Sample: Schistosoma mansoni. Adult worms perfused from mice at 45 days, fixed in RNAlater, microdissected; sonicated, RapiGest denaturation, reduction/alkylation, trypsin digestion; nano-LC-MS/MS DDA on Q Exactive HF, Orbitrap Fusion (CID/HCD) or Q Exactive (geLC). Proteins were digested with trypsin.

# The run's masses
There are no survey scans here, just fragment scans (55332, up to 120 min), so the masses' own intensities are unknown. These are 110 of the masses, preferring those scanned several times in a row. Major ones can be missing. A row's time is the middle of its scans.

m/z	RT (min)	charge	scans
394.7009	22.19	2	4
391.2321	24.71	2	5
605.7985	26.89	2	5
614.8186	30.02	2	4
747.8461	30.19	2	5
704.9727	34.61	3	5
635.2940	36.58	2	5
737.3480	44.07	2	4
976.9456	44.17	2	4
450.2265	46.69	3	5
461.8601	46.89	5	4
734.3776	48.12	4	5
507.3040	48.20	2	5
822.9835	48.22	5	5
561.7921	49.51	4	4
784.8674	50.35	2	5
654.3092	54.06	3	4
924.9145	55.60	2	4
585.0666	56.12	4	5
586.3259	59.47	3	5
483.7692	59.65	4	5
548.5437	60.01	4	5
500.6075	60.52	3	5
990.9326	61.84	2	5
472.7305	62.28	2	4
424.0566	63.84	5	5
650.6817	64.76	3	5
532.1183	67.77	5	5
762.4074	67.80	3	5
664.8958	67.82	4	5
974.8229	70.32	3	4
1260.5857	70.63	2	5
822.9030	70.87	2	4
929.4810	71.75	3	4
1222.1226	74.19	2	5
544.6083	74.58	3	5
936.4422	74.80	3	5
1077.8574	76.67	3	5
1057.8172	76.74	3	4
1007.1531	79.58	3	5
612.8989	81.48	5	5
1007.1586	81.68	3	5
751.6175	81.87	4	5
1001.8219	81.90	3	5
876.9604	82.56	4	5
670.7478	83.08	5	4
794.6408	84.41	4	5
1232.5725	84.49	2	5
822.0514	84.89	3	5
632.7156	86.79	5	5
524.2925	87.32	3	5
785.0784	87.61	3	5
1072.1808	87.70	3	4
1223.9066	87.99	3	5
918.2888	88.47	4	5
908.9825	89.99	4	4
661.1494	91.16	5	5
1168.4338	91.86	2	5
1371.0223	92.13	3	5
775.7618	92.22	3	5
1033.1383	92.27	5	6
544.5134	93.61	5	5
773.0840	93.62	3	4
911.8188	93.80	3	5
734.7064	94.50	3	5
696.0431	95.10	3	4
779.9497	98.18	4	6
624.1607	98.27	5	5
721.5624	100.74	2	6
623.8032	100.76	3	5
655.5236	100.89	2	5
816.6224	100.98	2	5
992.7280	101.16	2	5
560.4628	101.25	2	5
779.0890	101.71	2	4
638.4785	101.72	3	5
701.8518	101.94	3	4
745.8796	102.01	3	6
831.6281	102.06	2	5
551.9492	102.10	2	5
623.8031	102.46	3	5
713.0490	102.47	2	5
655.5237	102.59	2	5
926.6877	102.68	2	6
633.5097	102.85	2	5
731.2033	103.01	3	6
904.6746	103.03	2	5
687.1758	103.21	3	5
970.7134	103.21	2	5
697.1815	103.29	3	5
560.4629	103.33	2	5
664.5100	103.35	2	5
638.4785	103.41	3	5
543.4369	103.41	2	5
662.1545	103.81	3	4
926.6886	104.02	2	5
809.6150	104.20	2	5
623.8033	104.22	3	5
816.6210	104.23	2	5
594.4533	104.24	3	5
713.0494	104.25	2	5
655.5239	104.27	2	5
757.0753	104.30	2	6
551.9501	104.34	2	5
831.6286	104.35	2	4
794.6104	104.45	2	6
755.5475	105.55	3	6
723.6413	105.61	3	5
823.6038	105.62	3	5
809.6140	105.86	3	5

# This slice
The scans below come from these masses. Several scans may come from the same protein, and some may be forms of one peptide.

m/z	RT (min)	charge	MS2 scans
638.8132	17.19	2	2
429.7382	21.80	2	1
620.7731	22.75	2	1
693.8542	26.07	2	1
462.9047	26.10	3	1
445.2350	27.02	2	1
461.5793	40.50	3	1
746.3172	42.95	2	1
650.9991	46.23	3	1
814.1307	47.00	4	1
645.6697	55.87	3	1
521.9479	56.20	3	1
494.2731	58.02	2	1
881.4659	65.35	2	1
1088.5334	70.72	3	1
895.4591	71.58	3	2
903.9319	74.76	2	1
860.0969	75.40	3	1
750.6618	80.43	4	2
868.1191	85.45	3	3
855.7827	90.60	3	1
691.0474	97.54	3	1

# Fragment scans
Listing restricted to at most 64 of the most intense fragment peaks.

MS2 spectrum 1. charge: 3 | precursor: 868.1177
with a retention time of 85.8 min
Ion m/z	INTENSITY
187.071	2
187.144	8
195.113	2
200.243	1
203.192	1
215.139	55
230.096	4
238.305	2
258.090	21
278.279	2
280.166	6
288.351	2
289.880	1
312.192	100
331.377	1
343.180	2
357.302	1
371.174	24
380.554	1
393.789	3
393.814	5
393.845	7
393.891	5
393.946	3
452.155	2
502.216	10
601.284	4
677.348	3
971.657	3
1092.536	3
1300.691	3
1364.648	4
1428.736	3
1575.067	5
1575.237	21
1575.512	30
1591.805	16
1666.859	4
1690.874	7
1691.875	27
Ion assignments: 312.192 = y3 +PPV, 215.139 = b2 +TL, 1428.736 = b14, 1591.805 = b15 +Y, 1690.874 = b16 +V, 187.144 = a2, 195.113 = internal-PP, 230.096 = internal-PC[+57.0215]-CO, 258.090 = internal-PC[+57.0215], 371.174 = internal-PC[+57.0215]I, 502.216 = internal-PC[+57.0215]IM, 601.284 = internal-PC[+57.0215]IMV
Ranking:
#1 TLLGSVSSYVVHNAYVPC[+57.0215]IMVPPV | uncertain, 60%

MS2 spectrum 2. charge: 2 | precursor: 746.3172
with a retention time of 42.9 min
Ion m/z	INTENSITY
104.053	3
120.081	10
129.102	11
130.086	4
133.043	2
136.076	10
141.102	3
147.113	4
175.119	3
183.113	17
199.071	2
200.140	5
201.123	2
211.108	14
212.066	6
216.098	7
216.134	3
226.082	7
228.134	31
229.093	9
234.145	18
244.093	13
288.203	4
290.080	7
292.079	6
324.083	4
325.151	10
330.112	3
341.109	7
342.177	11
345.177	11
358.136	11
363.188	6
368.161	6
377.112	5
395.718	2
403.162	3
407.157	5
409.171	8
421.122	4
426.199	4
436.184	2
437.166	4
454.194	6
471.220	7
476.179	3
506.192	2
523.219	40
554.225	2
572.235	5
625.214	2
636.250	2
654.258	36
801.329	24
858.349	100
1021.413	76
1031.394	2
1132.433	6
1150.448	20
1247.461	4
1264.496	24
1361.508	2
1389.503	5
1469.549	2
Ion assignments: 147.113 = y1 +K, 234.145 = y2 +S, 363.188 = y3 +E, 523.219 = y4 +C[+57.0215], 654.258 = y5 +M, 801.329 = y6 +F, 858.349 = y7 +G, 1021.413 = y8 +Y, 1150.448 = y9 +E, 1264.496 = y10 +N, 228.134 = b2 +LN, 342.177 = b3 +N, 471.220 = b4 +E, 129.102 = y1-H2O, 130.086 = y1-NH3, 216.134 = y2-H2O, 345.177 = y3-H2O, 506.192 = y4-NH3, 636.250 = y5-H2O, 1247.461 = y10-NH3, 1361.508 = y11-NH3, 211.108 = b2-NH3, 325.151 = b3-NH3, 454.194 = b4-NH3, 200.140 = a2, 216.098 = internal-NE-CO, 226.082 = internal-NE-H2O, 229.093 = internal-NN, 244.093 = internal-NE, 290.080 = internal-C[+57.0215]E, 292.079 = internal-MC[+57.0215], 358.136 = internal-NNE, 368.161 = internal-YGF, 377.112 = internal-C[+57.0215]ES, 407.157 = internal-NEY, 421.122 = internal-MC[+57.0215]E, 104.053 = imm. M, 120.081 = imm. F, 133.043 = imm. C(cam), 136.076 = imm. Y
Ranking:
#1 LNNEYGFMC[+57.0215]ESK | secure, 99%

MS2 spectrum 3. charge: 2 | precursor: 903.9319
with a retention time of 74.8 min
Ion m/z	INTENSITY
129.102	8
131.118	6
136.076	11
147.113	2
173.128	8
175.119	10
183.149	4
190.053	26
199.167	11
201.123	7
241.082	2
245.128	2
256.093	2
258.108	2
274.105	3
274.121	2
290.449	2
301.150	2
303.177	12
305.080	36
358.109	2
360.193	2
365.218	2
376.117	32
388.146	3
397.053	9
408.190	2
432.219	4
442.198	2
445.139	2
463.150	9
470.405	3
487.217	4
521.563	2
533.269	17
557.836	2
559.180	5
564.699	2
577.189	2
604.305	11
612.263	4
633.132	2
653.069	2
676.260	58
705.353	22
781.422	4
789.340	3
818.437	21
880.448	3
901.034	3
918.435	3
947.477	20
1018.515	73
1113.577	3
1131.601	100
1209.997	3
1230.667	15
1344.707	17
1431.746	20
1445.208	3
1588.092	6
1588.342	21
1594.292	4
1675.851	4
Ion assignments: 175.119 = y1 +R, 303.177 = y2 +Q, 432.219 = y3 +E, 533.269 = y4 +T, 604.305 = y5 +A, 705.353 = y6 +T, 818.437 = y7 +L, 947.477 = y8 +E, 1018.515 = y9 +A, 1131.601 = y10 +I, 1230.667 = y11 +V, 1344.707 = y12 +N, 1431.746 = y13 +S, 190.053 = b1 +[+42.0106]-M[+15.9949], 305.080 = b2 +D, 376.117 = b3 +A, 463.150 = b4 +S, 577.189 = b5 +N, 676.260 = b6 +V, 789.340 = b7 +I, 241.082 = b2-CH4SO, 358.109 = b3-H2O, 445.139 = b4-H2O, 559.180 = b5-H2O, 612.263 = b6-CH4SO, 256.093 = internal-DAS-H2O, 258.108 = internal-EQ, 274.105 = internal-DAS, 301.150 = internal-SNV, 388.146 = internal-DASN
Ranking:
#1 [+42.0106]-M[+15.9949]DASNVIAELTATEQR | secure, 99%

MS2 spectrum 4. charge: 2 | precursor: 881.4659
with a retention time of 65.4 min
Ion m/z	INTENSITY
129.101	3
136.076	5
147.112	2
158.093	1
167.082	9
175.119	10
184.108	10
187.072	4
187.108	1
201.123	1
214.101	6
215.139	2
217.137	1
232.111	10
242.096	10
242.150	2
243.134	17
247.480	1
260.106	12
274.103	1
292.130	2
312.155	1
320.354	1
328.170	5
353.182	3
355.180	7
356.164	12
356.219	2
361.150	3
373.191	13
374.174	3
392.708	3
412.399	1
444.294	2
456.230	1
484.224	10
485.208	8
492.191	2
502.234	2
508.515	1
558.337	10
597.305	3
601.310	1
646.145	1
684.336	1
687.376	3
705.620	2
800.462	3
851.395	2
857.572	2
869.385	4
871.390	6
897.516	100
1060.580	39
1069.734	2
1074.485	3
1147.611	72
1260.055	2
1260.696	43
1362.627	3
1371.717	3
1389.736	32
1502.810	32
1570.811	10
Ion assignments: 175.119 = y1 +R, 444.294 = y4 +GIV, 558.337 = y5 +N, 687.376 = y6 +E, 800.462 = y7 +L, 897.516 = y8 +P, 1060.580 = y9 +Y, 1147.611 = y10 +S, 1260.696 = y11 +L, 1389.736 = y12 +E, 1502.810 = y13 +L, 260.106 = b2 +QM, 373.191 = b3 +L, 502.234 = b4 +E, 158.093 = y1-NH3, 1371.717 = y12-H2O, 242.096 = b2-H2O, 355.180 = b3-H2O, 356.164 = b3-NH3, 484.224 = b4-H2O, 485.208 = b4-NH3, 597.305 = b5-H2O, 684.336 = b6-H2O, 232.111 = a2, 201.123 = internal-LS, 215.139 = internal-LE-CO, 243.134 = internal-LE, 356.219 = internal-LEL, 374.174 = internal-MLE, 136.076 = imm. Y
Ranking:
#1 QMLELSYPLENGIVR | secure, 99%

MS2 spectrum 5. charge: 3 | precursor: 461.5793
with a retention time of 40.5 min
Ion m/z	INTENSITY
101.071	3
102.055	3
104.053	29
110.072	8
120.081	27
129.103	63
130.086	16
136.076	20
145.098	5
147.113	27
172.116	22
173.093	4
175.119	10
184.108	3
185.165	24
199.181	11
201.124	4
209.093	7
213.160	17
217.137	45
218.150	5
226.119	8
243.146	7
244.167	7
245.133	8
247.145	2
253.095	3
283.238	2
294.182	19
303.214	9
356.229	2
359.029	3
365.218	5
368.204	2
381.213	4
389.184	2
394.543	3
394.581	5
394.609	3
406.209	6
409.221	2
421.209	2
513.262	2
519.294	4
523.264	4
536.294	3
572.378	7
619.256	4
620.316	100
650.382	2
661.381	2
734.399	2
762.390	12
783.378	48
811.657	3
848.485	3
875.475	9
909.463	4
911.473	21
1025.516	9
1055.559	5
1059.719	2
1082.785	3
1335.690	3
Ion assignments: 175.119 = y1 +R, 409.221 = y3 +SF, 523.264 = y4 +N, 620.316 = y5 +P, 783.378 = y6 +Y, 911.473 = y7 +K, 1025.516 = y8 +N, 513.262 = y8++, 245.133 = b2 +ML, 217.137 = a2, 243.146 = internal-NK, 356.229 = internal-INK, 406.209 = internal-NKY, 519.294 = internal-INKY, 104.053 = imm. M, 120.081 = imm. F, 136.076 = imm. Y
Ranking:
#1 MLINKYPNSFR | secure, 99%

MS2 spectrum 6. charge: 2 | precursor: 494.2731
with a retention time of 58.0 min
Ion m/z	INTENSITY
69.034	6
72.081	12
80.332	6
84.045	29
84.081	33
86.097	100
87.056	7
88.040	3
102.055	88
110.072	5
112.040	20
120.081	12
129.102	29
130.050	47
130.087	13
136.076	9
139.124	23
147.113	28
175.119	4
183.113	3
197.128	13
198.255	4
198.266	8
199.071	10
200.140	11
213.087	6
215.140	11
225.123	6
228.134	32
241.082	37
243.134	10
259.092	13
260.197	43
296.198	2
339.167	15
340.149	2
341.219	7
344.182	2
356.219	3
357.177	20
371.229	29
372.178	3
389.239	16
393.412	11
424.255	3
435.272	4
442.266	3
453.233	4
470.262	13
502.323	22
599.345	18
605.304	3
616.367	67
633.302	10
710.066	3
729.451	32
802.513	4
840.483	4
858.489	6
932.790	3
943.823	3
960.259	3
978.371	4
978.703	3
Ion assignments: 147.113 = y1 +K, 260.197 = y2 +L, 389.239 = y3 +E, 502.323 = y4 +L, 616.367 = y5 +N, 729.451 = y6 +L, 858.489 = y7 +E, 130.050 = b1 +[+42.0106]-S, 259.092 = b2 +E, 372.178 = b3 +L, 129.102 = y1-H2O, 130.087 = y1-NH3, 371.229 = y3-H2O, 599.345 = y5-NH3, 840.483 = y7-H2O, 241.082 = b2-H2O, 102.055 = a1, 344.182 = a3, 200.140 = internal-LN-CO, 215.140 = internal-EL-CO, 225.123 = internal-EL-H2O, 228.134 = internal-LN, 243.134 = internal-EL, 339.167 = internal-ELN-H2O, 341.219 = internal-LNL, 356.219 = internal-LEL, 357.177 = internal-ELN, 470.262 = internal-ELNL, 84.045 = imm. E-H2O, 84.081 = imm. K-NH3, 86.097 = imm. L/I, 87.056 = imm. N
Ranking:
#1 [+42.0106]-SELNLELK | secure, 99%

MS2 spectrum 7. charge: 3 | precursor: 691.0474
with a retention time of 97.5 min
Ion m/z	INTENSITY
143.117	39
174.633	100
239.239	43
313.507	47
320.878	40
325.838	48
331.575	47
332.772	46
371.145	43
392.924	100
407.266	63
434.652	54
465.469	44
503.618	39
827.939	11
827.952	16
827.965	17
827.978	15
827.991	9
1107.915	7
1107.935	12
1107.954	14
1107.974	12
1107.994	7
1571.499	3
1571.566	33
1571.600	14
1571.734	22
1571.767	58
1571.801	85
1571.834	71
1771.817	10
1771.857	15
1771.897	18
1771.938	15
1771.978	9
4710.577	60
Ion assignments: none made
Ranking: unknown

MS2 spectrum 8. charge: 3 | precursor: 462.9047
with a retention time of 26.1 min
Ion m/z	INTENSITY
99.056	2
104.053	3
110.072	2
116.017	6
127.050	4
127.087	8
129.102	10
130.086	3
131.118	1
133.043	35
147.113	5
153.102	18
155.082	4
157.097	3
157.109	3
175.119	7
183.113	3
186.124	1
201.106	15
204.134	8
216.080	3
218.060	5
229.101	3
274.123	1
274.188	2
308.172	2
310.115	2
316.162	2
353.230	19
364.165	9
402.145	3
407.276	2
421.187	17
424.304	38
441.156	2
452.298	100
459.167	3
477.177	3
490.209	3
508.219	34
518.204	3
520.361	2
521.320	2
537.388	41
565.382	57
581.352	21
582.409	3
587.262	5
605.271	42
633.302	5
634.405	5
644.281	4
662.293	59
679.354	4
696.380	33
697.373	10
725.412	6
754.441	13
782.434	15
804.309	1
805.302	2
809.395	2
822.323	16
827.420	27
Ion assignments: 147.113 = y1 +K, 204.134 = y2 +G, 364.165 = y3 +C[+57.0215], 421.187 = y4 +G, 508.219 = y5 +S, 605.271 = y6 +P, 662.293 = y7 +G, 822.323 = y8 +C[+57.0215], 353.230 = b3 +RPV, 452.298 = b4 +V, 565.382 = b5 +I, 725.412 = b6 +C[+57.0215], 782.434 = b7 +G, 129.102 = y1-H2O, 130.086 = y1-NH3, 186.124 = y2-H2O, 490.209 = y5-H2O, 587.262 = y6-H2O, 644.281 = y7-H2O, 804.309 = y8-H2O, 805.302 = y8-NH3, 274.188 = b5-H2O++, 424.304 = a4, 537.388 = a5, 754.441 = a7, 127.087 = internal-GP-CO, 155.082 = internal-GP, 218.060 = internal-C[+57.0215]G, 274.123 = internal-IC[+57.0215], 402.145 = internal-C[+57.0215]GPS, 459.167 = internal-PSGC[+57.0215]G, 133.043 = imm. C(cam)
Ranking:
#1 RPVVIC[+57.0215]GPSGC[+57.0215]GK | secure, 99%

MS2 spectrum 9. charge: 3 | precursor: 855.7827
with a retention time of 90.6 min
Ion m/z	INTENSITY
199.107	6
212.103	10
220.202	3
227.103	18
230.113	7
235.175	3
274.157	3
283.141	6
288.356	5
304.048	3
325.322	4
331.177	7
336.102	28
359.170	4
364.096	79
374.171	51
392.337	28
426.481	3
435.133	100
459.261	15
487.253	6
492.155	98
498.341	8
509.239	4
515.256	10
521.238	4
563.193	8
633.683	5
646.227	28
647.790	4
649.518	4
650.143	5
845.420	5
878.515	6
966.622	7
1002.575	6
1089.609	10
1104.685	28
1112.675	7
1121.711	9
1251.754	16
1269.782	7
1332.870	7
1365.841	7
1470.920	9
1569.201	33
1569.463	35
Ion assignments: 498.341 = y4, 1121.711 = y10, 364.096 = b3 +C[+39.9949]GY, 435.133 = b4 +A, 492.155 = b5 +G, 563.193 = b6 +A, 1104.685 = y10-NH3, 1251.754 = y11-NH3, 646.227 = b7-H2O, 336.102 = a3, 199.107 = internal-PE-CO, 212.103 = internal-GAT-H2O, 227.103 = internal-PE, 230.113 = internal-GAT, 374.171 = internal-FPE, 487.253 = internal-PEFI, 521.238 = internal-FPEF
Ranking:
#1 C[+39.9949]GYAGATFPEFIFPSLIGRPILR | uncertain, 40%

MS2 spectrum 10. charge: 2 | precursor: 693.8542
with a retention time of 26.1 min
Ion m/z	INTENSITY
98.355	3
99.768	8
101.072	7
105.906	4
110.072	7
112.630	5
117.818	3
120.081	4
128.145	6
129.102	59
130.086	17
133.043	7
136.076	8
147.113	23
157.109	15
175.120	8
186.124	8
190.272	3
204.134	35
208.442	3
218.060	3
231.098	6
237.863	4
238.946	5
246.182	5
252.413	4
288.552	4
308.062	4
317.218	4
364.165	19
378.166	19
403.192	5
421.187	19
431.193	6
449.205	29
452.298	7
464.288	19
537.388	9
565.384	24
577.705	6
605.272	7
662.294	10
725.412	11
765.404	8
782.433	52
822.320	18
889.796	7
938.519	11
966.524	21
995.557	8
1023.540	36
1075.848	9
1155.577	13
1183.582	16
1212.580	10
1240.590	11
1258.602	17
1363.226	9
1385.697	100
Same neutral mass as scan 8, at another charge and at about the same time. The peaks in common include that scan's b7, y1, y2, y3, y4, y6, y7 and y8.
Ion assignments: 147.113 = y1 +K, 204.134 = y2 +G, 364.165 = y3 +C[+57.0215], 421.187 = y4 +G, 605.272 = y6 +PS, 662.294 = y7 +G, 822.320 = y8 +C[+57.0215], 452.298 = b4, 565.384 = b5 +I, 725.412 = b6 +C[+57.0215], 782.433 = b7 +G, 966.524 = b9 +PS, 1023.540 = b10 +G, 1183.582 = b11 +C[+57.0215], 1240.590 = b12 +G, 129.102 = y1-H2O, 130.086 = y1-NH3, 186.124 = y2-H2O, 1212.580 = y12-H2O, 765.404 = b7-NH3, 537.388 = a5, 938.519 = a9, 1155.577 = a11, 218.060 = internal-C[+57.0215]G, 133.043 = imm. C(cam)
Ranking:
#1 RPVVIC[+57.0215]GPSGC[+57.0215]GK | secure, 99%

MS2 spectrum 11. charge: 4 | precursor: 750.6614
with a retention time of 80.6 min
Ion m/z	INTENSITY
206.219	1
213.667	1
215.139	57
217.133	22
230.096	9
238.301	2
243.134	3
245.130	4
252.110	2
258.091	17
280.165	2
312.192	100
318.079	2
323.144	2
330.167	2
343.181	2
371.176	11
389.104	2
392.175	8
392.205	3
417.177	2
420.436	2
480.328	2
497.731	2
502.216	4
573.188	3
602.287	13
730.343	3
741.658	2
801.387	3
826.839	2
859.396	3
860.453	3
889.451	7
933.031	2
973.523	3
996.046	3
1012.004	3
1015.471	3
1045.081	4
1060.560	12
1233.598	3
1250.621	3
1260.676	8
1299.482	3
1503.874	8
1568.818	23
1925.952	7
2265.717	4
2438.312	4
Ion assignments: 215.139 = y2 +PV, 312.192 = y3 +P, 1503.874 = b14, 230.096 = internal-PC[+57.0215]-CO, 245.130 = internal-IM, 252.110 = internal-HN, 258.091 = internal-PC[+57.0215], 323.144 = internal-HNA, 371.176 = internal-PC[+57.0215]I, 502.216 = internal-PC[+57.0215]IM
Ranking:
#1 LKRTLLGSVSSYVVHNAYVPC[+57.0215]IMVPPV | uncertain, 60%

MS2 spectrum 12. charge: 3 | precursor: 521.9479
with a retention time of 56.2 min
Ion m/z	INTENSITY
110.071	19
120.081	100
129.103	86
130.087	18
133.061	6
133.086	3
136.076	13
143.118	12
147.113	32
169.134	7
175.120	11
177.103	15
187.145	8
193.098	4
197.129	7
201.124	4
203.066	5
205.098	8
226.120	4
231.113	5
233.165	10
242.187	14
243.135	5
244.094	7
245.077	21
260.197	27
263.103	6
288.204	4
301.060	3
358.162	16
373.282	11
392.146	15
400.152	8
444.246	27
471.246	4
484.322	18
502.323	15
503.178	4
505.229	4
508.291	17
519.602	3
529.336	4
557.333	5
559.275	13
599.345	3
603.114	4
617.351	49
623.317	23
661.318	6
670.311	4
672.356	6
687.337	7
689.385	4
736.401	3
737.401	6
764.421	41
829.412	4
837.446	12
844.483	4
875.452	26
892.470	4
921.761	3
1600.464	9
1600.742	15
Ion assignments: 147.113 = y1 +K, 260.197 = y2 +L, 373.282 = y3 +L, 187.145 = y3++, 502.323 = y4 +E, 617.351 = y5 +D, 764.421 = y6 +F, 892.470 = y7 +Q, 242.187 = b2 +IK, 444.246 = b4 +SD, 557.333 = b5 +I, 672.356 = b6 +D, 129.103 = y1-H2O, 130.087 = y1-NH3, 599.345 = y5-H2O, 875.452 = y7-NH3, 529.336 = a5, 203.066 = internal-SD, 243.135 = internal-EL, 244.094 = internal-DQ, 245.077 = internal-DE, 263.103 = internal-FD, 358.162 = internal-DEL, 392.146 = internal-FDE, 471.246 = internal-DELL, 505.229 = internal-FDEL, 120.081 = imm. F
Ranking:
#1 IKSDIDQFDELLK | secure, 99%

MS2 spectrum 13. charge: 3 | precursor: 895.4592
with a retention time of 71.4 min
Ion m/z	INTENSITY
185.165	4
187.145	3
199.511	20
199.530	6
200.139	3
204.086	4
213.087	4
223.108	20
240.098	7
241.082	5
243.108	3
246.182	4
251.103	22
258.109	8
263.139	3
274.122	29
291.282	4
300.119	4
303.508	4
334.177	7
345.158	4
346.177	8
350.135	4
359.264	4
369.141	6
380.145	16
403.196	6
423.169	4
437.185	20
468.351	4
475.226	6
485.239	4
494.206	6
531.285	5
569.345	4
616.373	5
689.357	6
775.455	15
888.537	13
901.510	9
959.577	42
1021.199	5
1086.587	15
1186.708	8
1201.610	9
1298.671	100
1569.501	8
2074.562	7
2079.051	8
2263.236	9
Ion assignments: 246.182 = y2 +VK, 359.264 = y3 +L, 775.455 = y7, 888.537 = y8 +L, 959.577 = y9 +A, 1186.708 = y11 +NL, 274.122 = b2 +LC[+57.0215], 437.185 = b3 +Y, 334.177 = internal-YVA, 350.135 = internal-AYD, 423.169 = internal-C[+57.0215]YV, 485.239 = internal-EQNL, 494.206 = internal-C[+57.0215]YVA
Ranking:
#1 LC[+57.0215]YVAYDVEQEQNLALDTTVLVK | probable, 90%

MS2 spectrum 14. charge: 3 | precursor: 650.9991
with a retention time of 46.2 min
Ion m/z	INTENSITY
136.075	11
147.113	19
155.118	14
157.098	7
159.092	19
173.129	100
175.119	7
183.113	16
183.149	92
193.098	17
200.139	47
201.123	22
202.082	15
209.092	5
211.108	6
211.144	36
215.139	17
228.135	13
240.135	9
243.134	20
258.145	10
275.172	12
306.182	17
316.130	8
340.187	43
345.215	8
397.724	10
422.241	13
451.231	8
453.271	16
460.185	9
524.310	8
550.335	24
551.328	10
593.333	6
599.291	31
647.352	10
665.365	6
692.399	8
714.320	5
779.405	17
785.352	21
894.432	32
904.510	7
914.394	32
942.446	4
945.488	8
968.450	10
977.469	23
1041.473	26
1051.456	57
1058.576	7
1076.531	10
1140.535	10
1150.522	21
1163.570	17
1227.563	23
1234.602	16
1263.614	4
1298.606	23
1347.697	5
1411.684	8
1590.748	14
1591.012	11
Ion assignments: 147.113 = y1 +K, 275.172 = y2 +Q, 422.241 = y3 +F, 550.335 = y4 +K, 665.365 = y5 +D, 779.405 = y6 +N, 894.432 = y7 +D, 1041.473 = y8 +M[+15.9949], 1140.535 = y9 +V, 1227.563 = y10 +S, 1298.606 = y11 +A, 1411.684 = y12 +L, 201.123 = b2 +TV, 258.145 = y2-NH3, 647.352 = y5-H2O, 977.469 = y8-CH4SO, 1076.531 = y9-CH4SO, 1163.570 = y10-CH4SO, 1234.602 = y11-CH4SO, 1347.697 = y12-CH4SO, 183.113 = b2-H2O, 173.129 = a2, 340.187 = internal-PIE, 453.271 = internal-PIEL, 524.310 = internal-PIELA
Ranking:
#1 TVPIELASVM[+15.9949]DNDKFQK | secure, 99%

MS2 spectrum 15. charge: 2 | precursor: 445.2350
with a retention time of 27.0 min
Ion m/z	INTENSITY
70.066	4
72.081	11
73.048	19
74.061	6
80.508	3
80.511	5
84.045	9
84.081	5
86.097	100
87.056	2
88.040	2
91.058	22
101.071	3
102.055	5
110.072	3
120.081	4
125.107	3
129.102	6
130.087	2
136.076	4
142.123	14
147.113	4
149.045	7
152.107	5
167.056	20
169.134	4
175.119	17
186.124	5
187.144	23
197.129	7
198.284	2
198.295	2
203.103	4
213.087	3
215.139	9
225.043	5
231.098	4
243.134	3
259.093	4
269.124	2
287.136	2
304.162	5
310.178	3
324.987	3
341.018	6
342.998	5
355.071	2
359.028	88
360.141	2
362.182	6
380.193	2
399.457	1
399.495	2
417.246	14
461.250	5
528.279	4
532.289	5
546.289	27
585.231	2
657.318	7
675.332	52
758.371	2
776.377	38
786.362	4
Ion assignments: 175.119 = y1 +R, 304.162 = y2 +E, 417.246 = y3 +L, 546.289 = y4 +E, 675.332 = y5 +E, 776.377 = y6 +T, 215.139 = b2 +LT, 287.136 = y2-NH3, 528.279 = y4-H2O, 657.318 = y5-H2O, 758.371 = y6-H2O, 197.129 = b2-H2O, 187.144 = a2, 203.103 = internal-TE-CO, 213.087 = internal-TE-H2O, 231.098 = internal-TE, 243.134 = internal-EL, 259.093 = internal-EE, 360.141 = internal-TEE, 74.061 = imm. T, 84.045 = imm. E-H2O, 86.097 = imm. L/I, 102.055 = imm. E
Ranking:
#1 LTEELER | secure, 99%

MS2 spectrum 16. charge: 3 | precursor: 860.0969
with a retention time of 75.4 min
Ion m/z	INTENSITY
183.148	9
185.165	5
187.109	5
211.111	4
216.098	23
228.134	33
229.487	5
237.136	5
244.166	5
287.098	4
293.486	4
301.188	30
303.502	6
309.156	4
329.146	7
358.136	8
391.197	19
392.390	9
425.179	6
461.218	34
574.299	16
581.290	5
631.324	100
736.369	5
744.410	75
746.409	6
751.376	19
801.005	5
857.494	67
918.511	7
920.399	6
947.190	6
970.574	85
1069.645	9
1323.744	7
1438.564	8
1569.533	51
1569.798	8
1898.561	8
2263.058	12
Ion assignments: 244.166 = y2 +PK, 301.188 = y3 +G, 461.218 = y4 +C[+57.0215], 574.299 = y5 +I, 631.324 = y6 +G, 744.410 = y7 +I, 857.494 = y8 +L, 970.574 = y9 +L, 1069.645 = y10 +V, 228.134 = b2 +LN, 391.197 = b3 +Y, 751.376 = b6 +FNV, 211.111 = b2-NH3, 216.098 = internal-SQ, 287.098 = internal-GND, 329.146 = internal-NVD, 358.136 = internal-AGND, 425.179 = internal-NYF
Ranking:
#1 LNYFNVDASQAGNDVLLIGIC[+57.0215]GPK | probable, 90%

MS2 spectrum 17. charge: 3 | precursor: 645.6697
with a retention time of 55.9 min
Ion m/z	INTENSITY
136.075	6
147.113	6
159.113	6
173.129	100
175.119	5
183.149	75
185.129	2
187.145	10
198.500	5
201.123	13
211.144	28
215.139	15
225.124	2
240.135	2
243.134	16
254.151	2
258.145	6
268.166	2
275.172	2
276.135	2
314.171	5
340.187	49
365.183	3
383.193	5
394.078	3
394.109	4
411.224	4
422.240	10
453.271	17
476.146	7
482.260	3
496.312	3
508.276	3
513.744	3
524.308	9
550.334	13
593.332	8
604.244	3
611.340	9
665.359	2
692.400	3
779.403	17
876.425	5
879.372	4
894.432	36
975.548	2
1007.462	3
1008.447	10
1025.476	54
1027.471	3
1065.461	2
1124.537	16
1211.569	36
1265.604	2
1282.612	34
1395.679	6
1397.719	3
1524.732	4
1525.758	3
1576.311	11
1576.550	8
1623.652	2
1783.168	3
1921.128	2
Relative to scan 14, the neutral mass is about 15.99 Da lighter. Shared peaks include scan 14's b2, y1, y2, y3, y4, y5, y6 and y7. Moved by the same mass: scan 14's y8 to 1025.476, y9 to 1124.537, y10 to 1211.569, y11 to 1282.612, y12 to 1395.679.
Ion assignments: 147.113 = y1 +K, 275.172 = y2 +Q, 422.240 = y3 +F, 550.334 = y4 +K, 665.359 = y5 +D, 779.403 = y6 +N, 894.432 = y7 +D, 1025.476 = y8 +M, 1124.537 = y9 +V, 1211.569 = y10 +S, 1282.612 = y11 +A, 1395.679 = y12 +L, 1524.732 = y13 +E, 201.123 = b2 +TV, 258.145 = y2-NH3, 876.425 = y7-H2O, 1007.462 = y8-H2O, 1008.447 = y8-NH3, 173.129 = a2, 183.149 = internal-PI-CO, 185.129 = internal-LA, 211.144 = internal-PI, 215.139 = internal-IE-CO, 225.124 = internal-IE-H2O, 243.134 = internal-IE, 276.135 = internal-FQ, 314.171 = internal-ELA, 340.187 = internal-PIE, 453.271 = internal-PIEL, 476.146 = internal-MDND, 524.308 = internal-PIELA, 611.340 = internal-PIELAS
Ranking:
#1 TVPIELASVMDNDKFQK | secure, 99%

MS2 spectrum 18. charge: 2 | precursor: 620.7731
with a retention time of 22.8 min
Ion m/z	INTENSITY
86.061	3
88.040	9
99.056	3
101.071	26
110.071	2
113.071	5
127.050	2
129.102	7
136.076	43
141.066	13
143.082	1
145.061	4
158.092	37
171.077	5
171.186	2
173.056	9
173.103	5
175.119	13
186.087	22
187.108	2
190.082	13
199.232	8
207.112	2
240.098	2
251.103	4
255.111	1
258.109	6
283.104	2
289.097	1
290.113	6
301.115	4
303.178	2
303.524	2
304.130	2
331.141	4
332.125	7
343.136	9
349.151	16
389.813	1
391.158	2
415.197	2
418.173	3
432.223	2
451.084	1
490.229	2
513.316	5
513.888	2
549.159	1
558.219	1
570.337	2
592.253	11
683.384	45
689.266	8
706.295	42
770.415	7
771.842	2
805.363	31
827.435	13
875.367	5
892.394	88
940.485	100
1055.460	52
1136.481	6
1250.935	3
Ion assignments: 175.119 = y1 +R, 432.223 = y3 +QE, 592.253 = y4 +C[+57.0215], 706.295 = y5 +N, 805.363 = y6 +V, 892.394 = y7 +S, 1055.460 = y8 +Y, 186.087 = b2 +NA, 349.151 = b3 +Y, 415.197 = y3-NH3, 689.266 = y5-NH3, 875.367 = y7-NH3, 331.141 = b3-H2O, 332.125 = b3-NH3, 418.173 = b4-H2O, 158.092 = a2, 187.108 = internal-SV, 240.098 = internal-QE-H2O, 251.103 = internal-YS, 258.109 = internal-QE, 289.097 = internal-C[+57.0215]Q, 101.071 = imm. Q, 136.076 = imm. Y
Ranking:
#1 NAYSVNC[+57.0215]QER | secure, 99%

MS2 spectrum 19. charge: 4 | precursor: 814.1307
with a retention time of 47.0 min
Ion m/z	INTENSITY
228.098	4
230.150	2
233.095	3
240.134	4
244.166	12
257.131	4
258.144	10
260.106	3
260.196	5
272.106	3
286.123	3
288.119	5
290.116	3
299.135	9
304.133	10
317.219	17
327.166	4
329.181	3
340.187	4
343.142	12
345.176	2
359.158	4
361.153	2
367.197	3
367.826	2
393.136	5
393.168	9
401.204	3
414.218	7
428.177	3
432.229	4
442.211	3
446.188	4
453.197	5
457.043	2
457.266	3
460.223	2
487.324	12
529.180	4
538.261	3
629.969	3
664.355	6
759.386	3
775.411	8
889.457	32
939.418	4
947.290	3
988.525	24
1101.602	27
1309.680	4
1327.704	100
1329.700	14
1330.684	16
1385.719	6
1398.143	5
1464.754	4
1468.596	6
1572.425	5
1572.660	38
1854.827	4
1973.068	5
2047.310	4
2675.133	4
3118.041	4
Ion assignments: 260.196 = y2 +LK, 317.219 = y3 +G, 487.324 = y5 +GL, 244.166 = y5++, 775.411 = y7 +C[+57.0215]Q, 889.457 = y8 +N, 988.525 = y9 +V, 1101.602 = y10 +L, 1327.704 = y12 +PE, 664.355 = y12++, 1464.754 = y13 +H, 304.133 = b3 +AMT, 361.153 = b4 +G, 460.223 = b5 +V, 1309.680 = y12-H2O, 286.123 = b3-H2O, 343.142 = b4-H2O, 442.211 = b5-H2O, 432.229 = a5, 233.095 = internal-MT, 240.134 = internal-TGV-H2O, 258.144 = internal-TGV, 272.106 = internal-MTG-H2O, 288.119 = internal-SAE, 290.116 = internal-MTG, 340.187 = internal-PEL, 345.176 = internal-TGVS, 359.158 = internal-ASAE, 401.204 = internal-SAEL
Ranking:
#1 AMTGVSASAELENHC[+57.0215]SGSHPELVNC[+57.0215]QGLGLK | probable, 90%

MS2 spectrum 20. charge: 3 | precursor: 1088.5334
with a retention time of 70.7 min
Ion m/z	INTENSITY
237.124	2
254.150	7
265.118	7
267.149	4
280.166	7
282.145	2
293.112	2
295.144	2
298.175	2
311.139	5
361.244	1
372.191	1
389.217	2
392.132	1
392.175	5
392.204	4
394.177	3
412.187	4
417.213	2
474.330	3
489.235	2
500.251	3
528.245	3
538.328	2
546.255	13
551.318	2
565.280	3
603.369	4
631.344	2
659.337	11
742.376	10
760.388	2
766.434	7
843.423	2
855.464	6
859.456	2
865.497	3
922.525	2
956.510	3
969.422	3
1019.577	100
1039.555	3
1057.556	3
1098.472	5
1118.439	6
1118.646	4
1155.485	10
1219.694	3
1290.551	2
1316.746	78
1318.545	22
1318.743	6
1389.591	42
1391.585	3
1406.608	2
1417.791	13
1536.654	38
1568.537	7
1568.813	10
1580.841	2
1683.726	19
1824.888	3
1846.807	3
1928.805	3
Ion assignments: 361.244 = y3 +TIK, 474.330 = y4 +I, 603.369 = y5 +E, 766.434 = y6 +Y, 865.497 = y7 +V, 922.525 = y8 +G, 1019.577 = y9 +P, 1118.646 = y10 +V, 1219.694 = y11 +T, 1316.746 = y12 +P, 1417.791 = y13 +T, 1580.841 = y14 +Y, 969.422 = b9, 1098.472 = b10 +E, 1155.485 = b11 +G, 1318.545 = b12 +Y, 1389.591 = b13 +A, 1536.654 = b14 +F, 1683.726 = b15 +F, 1846.807 = b16 +Y, 551.318 = y10-NH3++, 855.464 = y15-H2O++, 254.150 = b3-H2O, 1290.551 = a12, 237.124 = internal-YT-CO, 265.118 = internal-YT, 267.149 = internal-FF-CO, 280.166 = internal-PTV-H2O, 293.112 = internal-YE, 295.144 = internal-FF, 298.175 = internal-PTV, 311.139 = internal-FY, 394.177 = internal-FYT-H2O, 412.187 = internal-FYT, 417.213 = internal-PGVY, 546.255 = internal-PGVYE, 659.337 = internal-PGVYEI
Ranking:
#1 ATVTSQEHDEGYAFFYTPTVPGVYEITIK | secure, 99%

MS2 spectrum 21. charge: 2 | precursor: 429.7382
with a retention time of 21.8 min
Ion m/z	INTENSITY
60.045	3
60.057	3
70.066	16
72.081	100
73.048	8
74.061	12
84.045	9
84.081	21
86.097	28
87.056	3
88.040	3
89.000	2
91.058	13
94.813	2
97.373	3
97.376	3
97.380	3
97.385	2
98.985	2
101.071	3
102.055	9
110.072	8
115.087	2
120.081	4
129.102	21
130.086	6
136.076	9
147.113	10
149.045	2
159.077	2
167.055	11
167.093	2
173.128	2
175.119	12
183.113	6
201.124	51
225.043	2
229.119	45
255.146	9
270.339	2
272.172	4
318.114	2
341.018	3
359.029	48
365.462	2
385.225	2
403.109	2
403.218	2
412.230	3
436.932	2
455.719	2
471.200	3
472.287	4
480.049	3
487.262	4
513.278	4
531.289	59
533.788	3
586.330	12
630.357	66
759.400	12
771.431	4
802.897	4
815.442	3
Ion assignments: 175.119 = y1 +R, 272.172 = y2 +P, 531.289 = y5 +TGT, 630.357 = y6 +V, 759.400 = y7 +E, 229.119 = b2 +VE, 255.146 = y2-NH3, 412.230 = y4-H2O, 513.278 = y5-H2O, 201.124 = a2, 159.077 = internal-TG, 70.066 = imm. P, 72.081 = imm. V, 74.061 = imm. T, 84.045 = imm. E-H2O, 102.055 = imm. E
Ranking:
#1 VEVTGTPR | secure, 99%

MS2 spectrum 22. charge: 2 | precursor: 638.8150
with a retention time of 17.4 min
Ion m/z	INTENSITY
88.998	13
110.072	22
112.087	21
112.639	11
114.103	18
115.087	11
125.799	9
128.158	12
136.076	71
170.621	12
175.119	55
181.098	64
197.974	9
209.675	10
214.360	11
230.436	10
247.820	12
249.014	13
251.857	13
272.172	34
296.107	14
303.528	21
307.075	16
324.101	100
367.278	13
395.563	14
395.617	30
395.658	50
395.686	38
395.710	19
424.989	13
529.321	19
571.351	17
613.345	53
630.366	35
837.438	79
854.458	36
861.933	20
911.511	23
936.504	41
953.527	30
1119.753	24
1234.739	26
Ion assignments: 175.119 = y1 +R, 272.172 = y2 +P, 529.321 = y4 +TR, 630.366 = y5 +T, 854.458 = y7 +SH, 953.527 = y8 +V, 324.101 = b2 +YC[+57.0215], 613.345 = y5-NH3, 837.438 = y7-NH3, 936.504 = y8-NH3, 296.107 = a2, 110.072 = imm. H, 112.087 = imm. R-NH3, 136.076 = imm. Y
Ranking:
#1 YC[+57.0215]VSHTTRPR | secure, 99%

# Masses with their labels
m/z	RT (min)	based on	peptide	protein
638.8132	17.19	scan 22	YC[+57.0215]VSHTTRPR	guanylate kinase (A0A3Q0KMR2)
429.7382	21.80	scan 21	VEVTGTPR	Filamin-related (A0A5K4F659)
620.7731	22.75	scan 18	NAYSVNC[+57.0215]QER	Syntaxin-12, putative (G4LZ54)
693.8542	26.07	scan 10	RPVVIC[+57.0215]GPSGC[+57.0215]GK	guanylate kinase (A0A3Q0KMR2)
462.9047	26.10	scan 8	RPVVIC[+57.0215]GPSGC[+57.0215]GK	guanylate kinase (A0A3Q0KMR2)
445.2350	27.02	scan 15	LTEELER	Glutaredoxin domain-containing protein (A0A5K4F123)
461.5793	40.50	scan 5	MLINKYPNSFR	guanylate kinase (A0A3Q0KMR2)
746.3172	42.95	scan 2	LNNEYGFMC[+57.0215]ESK	Usp domain-containing protein (A0A5K4FGW4)
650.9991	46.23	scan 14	TVPIELASVM[+15.9949]DNDKFQK	CAAX prenyl protease (G4VC95)
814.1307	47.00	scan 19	AMTGVSASAELENHC[+57.0215]SGSHPELVNC[+57.0215]QGLGLK	Filamin-related (A0A5K4F659)
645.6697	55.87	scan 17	TVPIELASVMDNDKFQK	CAAX prenyl protease (G4VC95)
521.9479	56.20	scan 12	IKSDIDQFDELLK	Syntaxin-12, putative (G4LZ54)
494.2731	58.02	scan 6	[+42.0106]-SELNLELK	guanylate kinase (A0A3Q0KMR2)
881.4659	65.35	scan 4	QMLELSYPLENGIVR	Actin-related protein 2 (A0A3Q0KJS3)
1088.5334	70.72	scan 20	ATVTSQEHDEGYAFFYTPTVPGVYEITIK	Filamin-related (A0A5K4F659)
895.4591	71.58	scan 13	LC[+57.0215]YVAYDVEQEQNLALDTTVLVK	Actin-related protein 2 (A0A3Q0KJS3)
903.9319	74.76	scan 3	[+42.0106]-M[+15.9949]DASNVIAELTATEQR	Syntaxin-12, putative (G4LZ54)
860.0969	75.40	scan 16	LNYFNVDASQAGNDVLLIGIC[+57.0215]GPK	Filamin-related (A0A5K4F659)
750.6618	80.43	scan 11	LKRTLLGSVSSYVVHNAYVPC[+57.0215]IMVPPV (uncertain)	Usp domain-containing protein (A0A5K4FGW4), if the peptide is right
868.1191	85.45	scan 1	TLLGSVSSYVVHNAYVPC[+57.0215]IMVPPV (uncertain)	Usp domain-containing protein (A0A5K4FGW4), if the peptide is right
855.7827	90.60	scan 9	C[+39.9949]GYAGATFPEFIFPSLIGRPILR (only a guess)	Actin-related protein 2 (A0A3Q0KJS3), if the peptide is right
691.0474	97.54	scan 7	unknown	-

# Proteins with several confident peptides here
- Scans 3, 12 and 18: 3 peptides of Syntaxin-12, putative (G4LZ54). These scans cover residues 1-16, 20-32 and 112-121 of its 240 residues.
- Scans 4 and 13: 2 peptides of Actin-related protein 2 (A0A3Q0KJS3). These scans cover residues 68-82 and 222-244 of its 396 residues. Scan 9 may belong here too.
- Scans 5, 6, 8, 10 and 22: 4 peptides of guanylate kinase (A0A3Q0KMR2). These scans cover residues 2-22 and 28-48 of its 196 residues.
- Scans 16, 19, 20 and 21: 4 peptides of Filamin-related (A0A5K4F659). These scans cover residues 2542-2570, 2584-2591, 2614-2644 and 2651-2674 of its 2723 residues.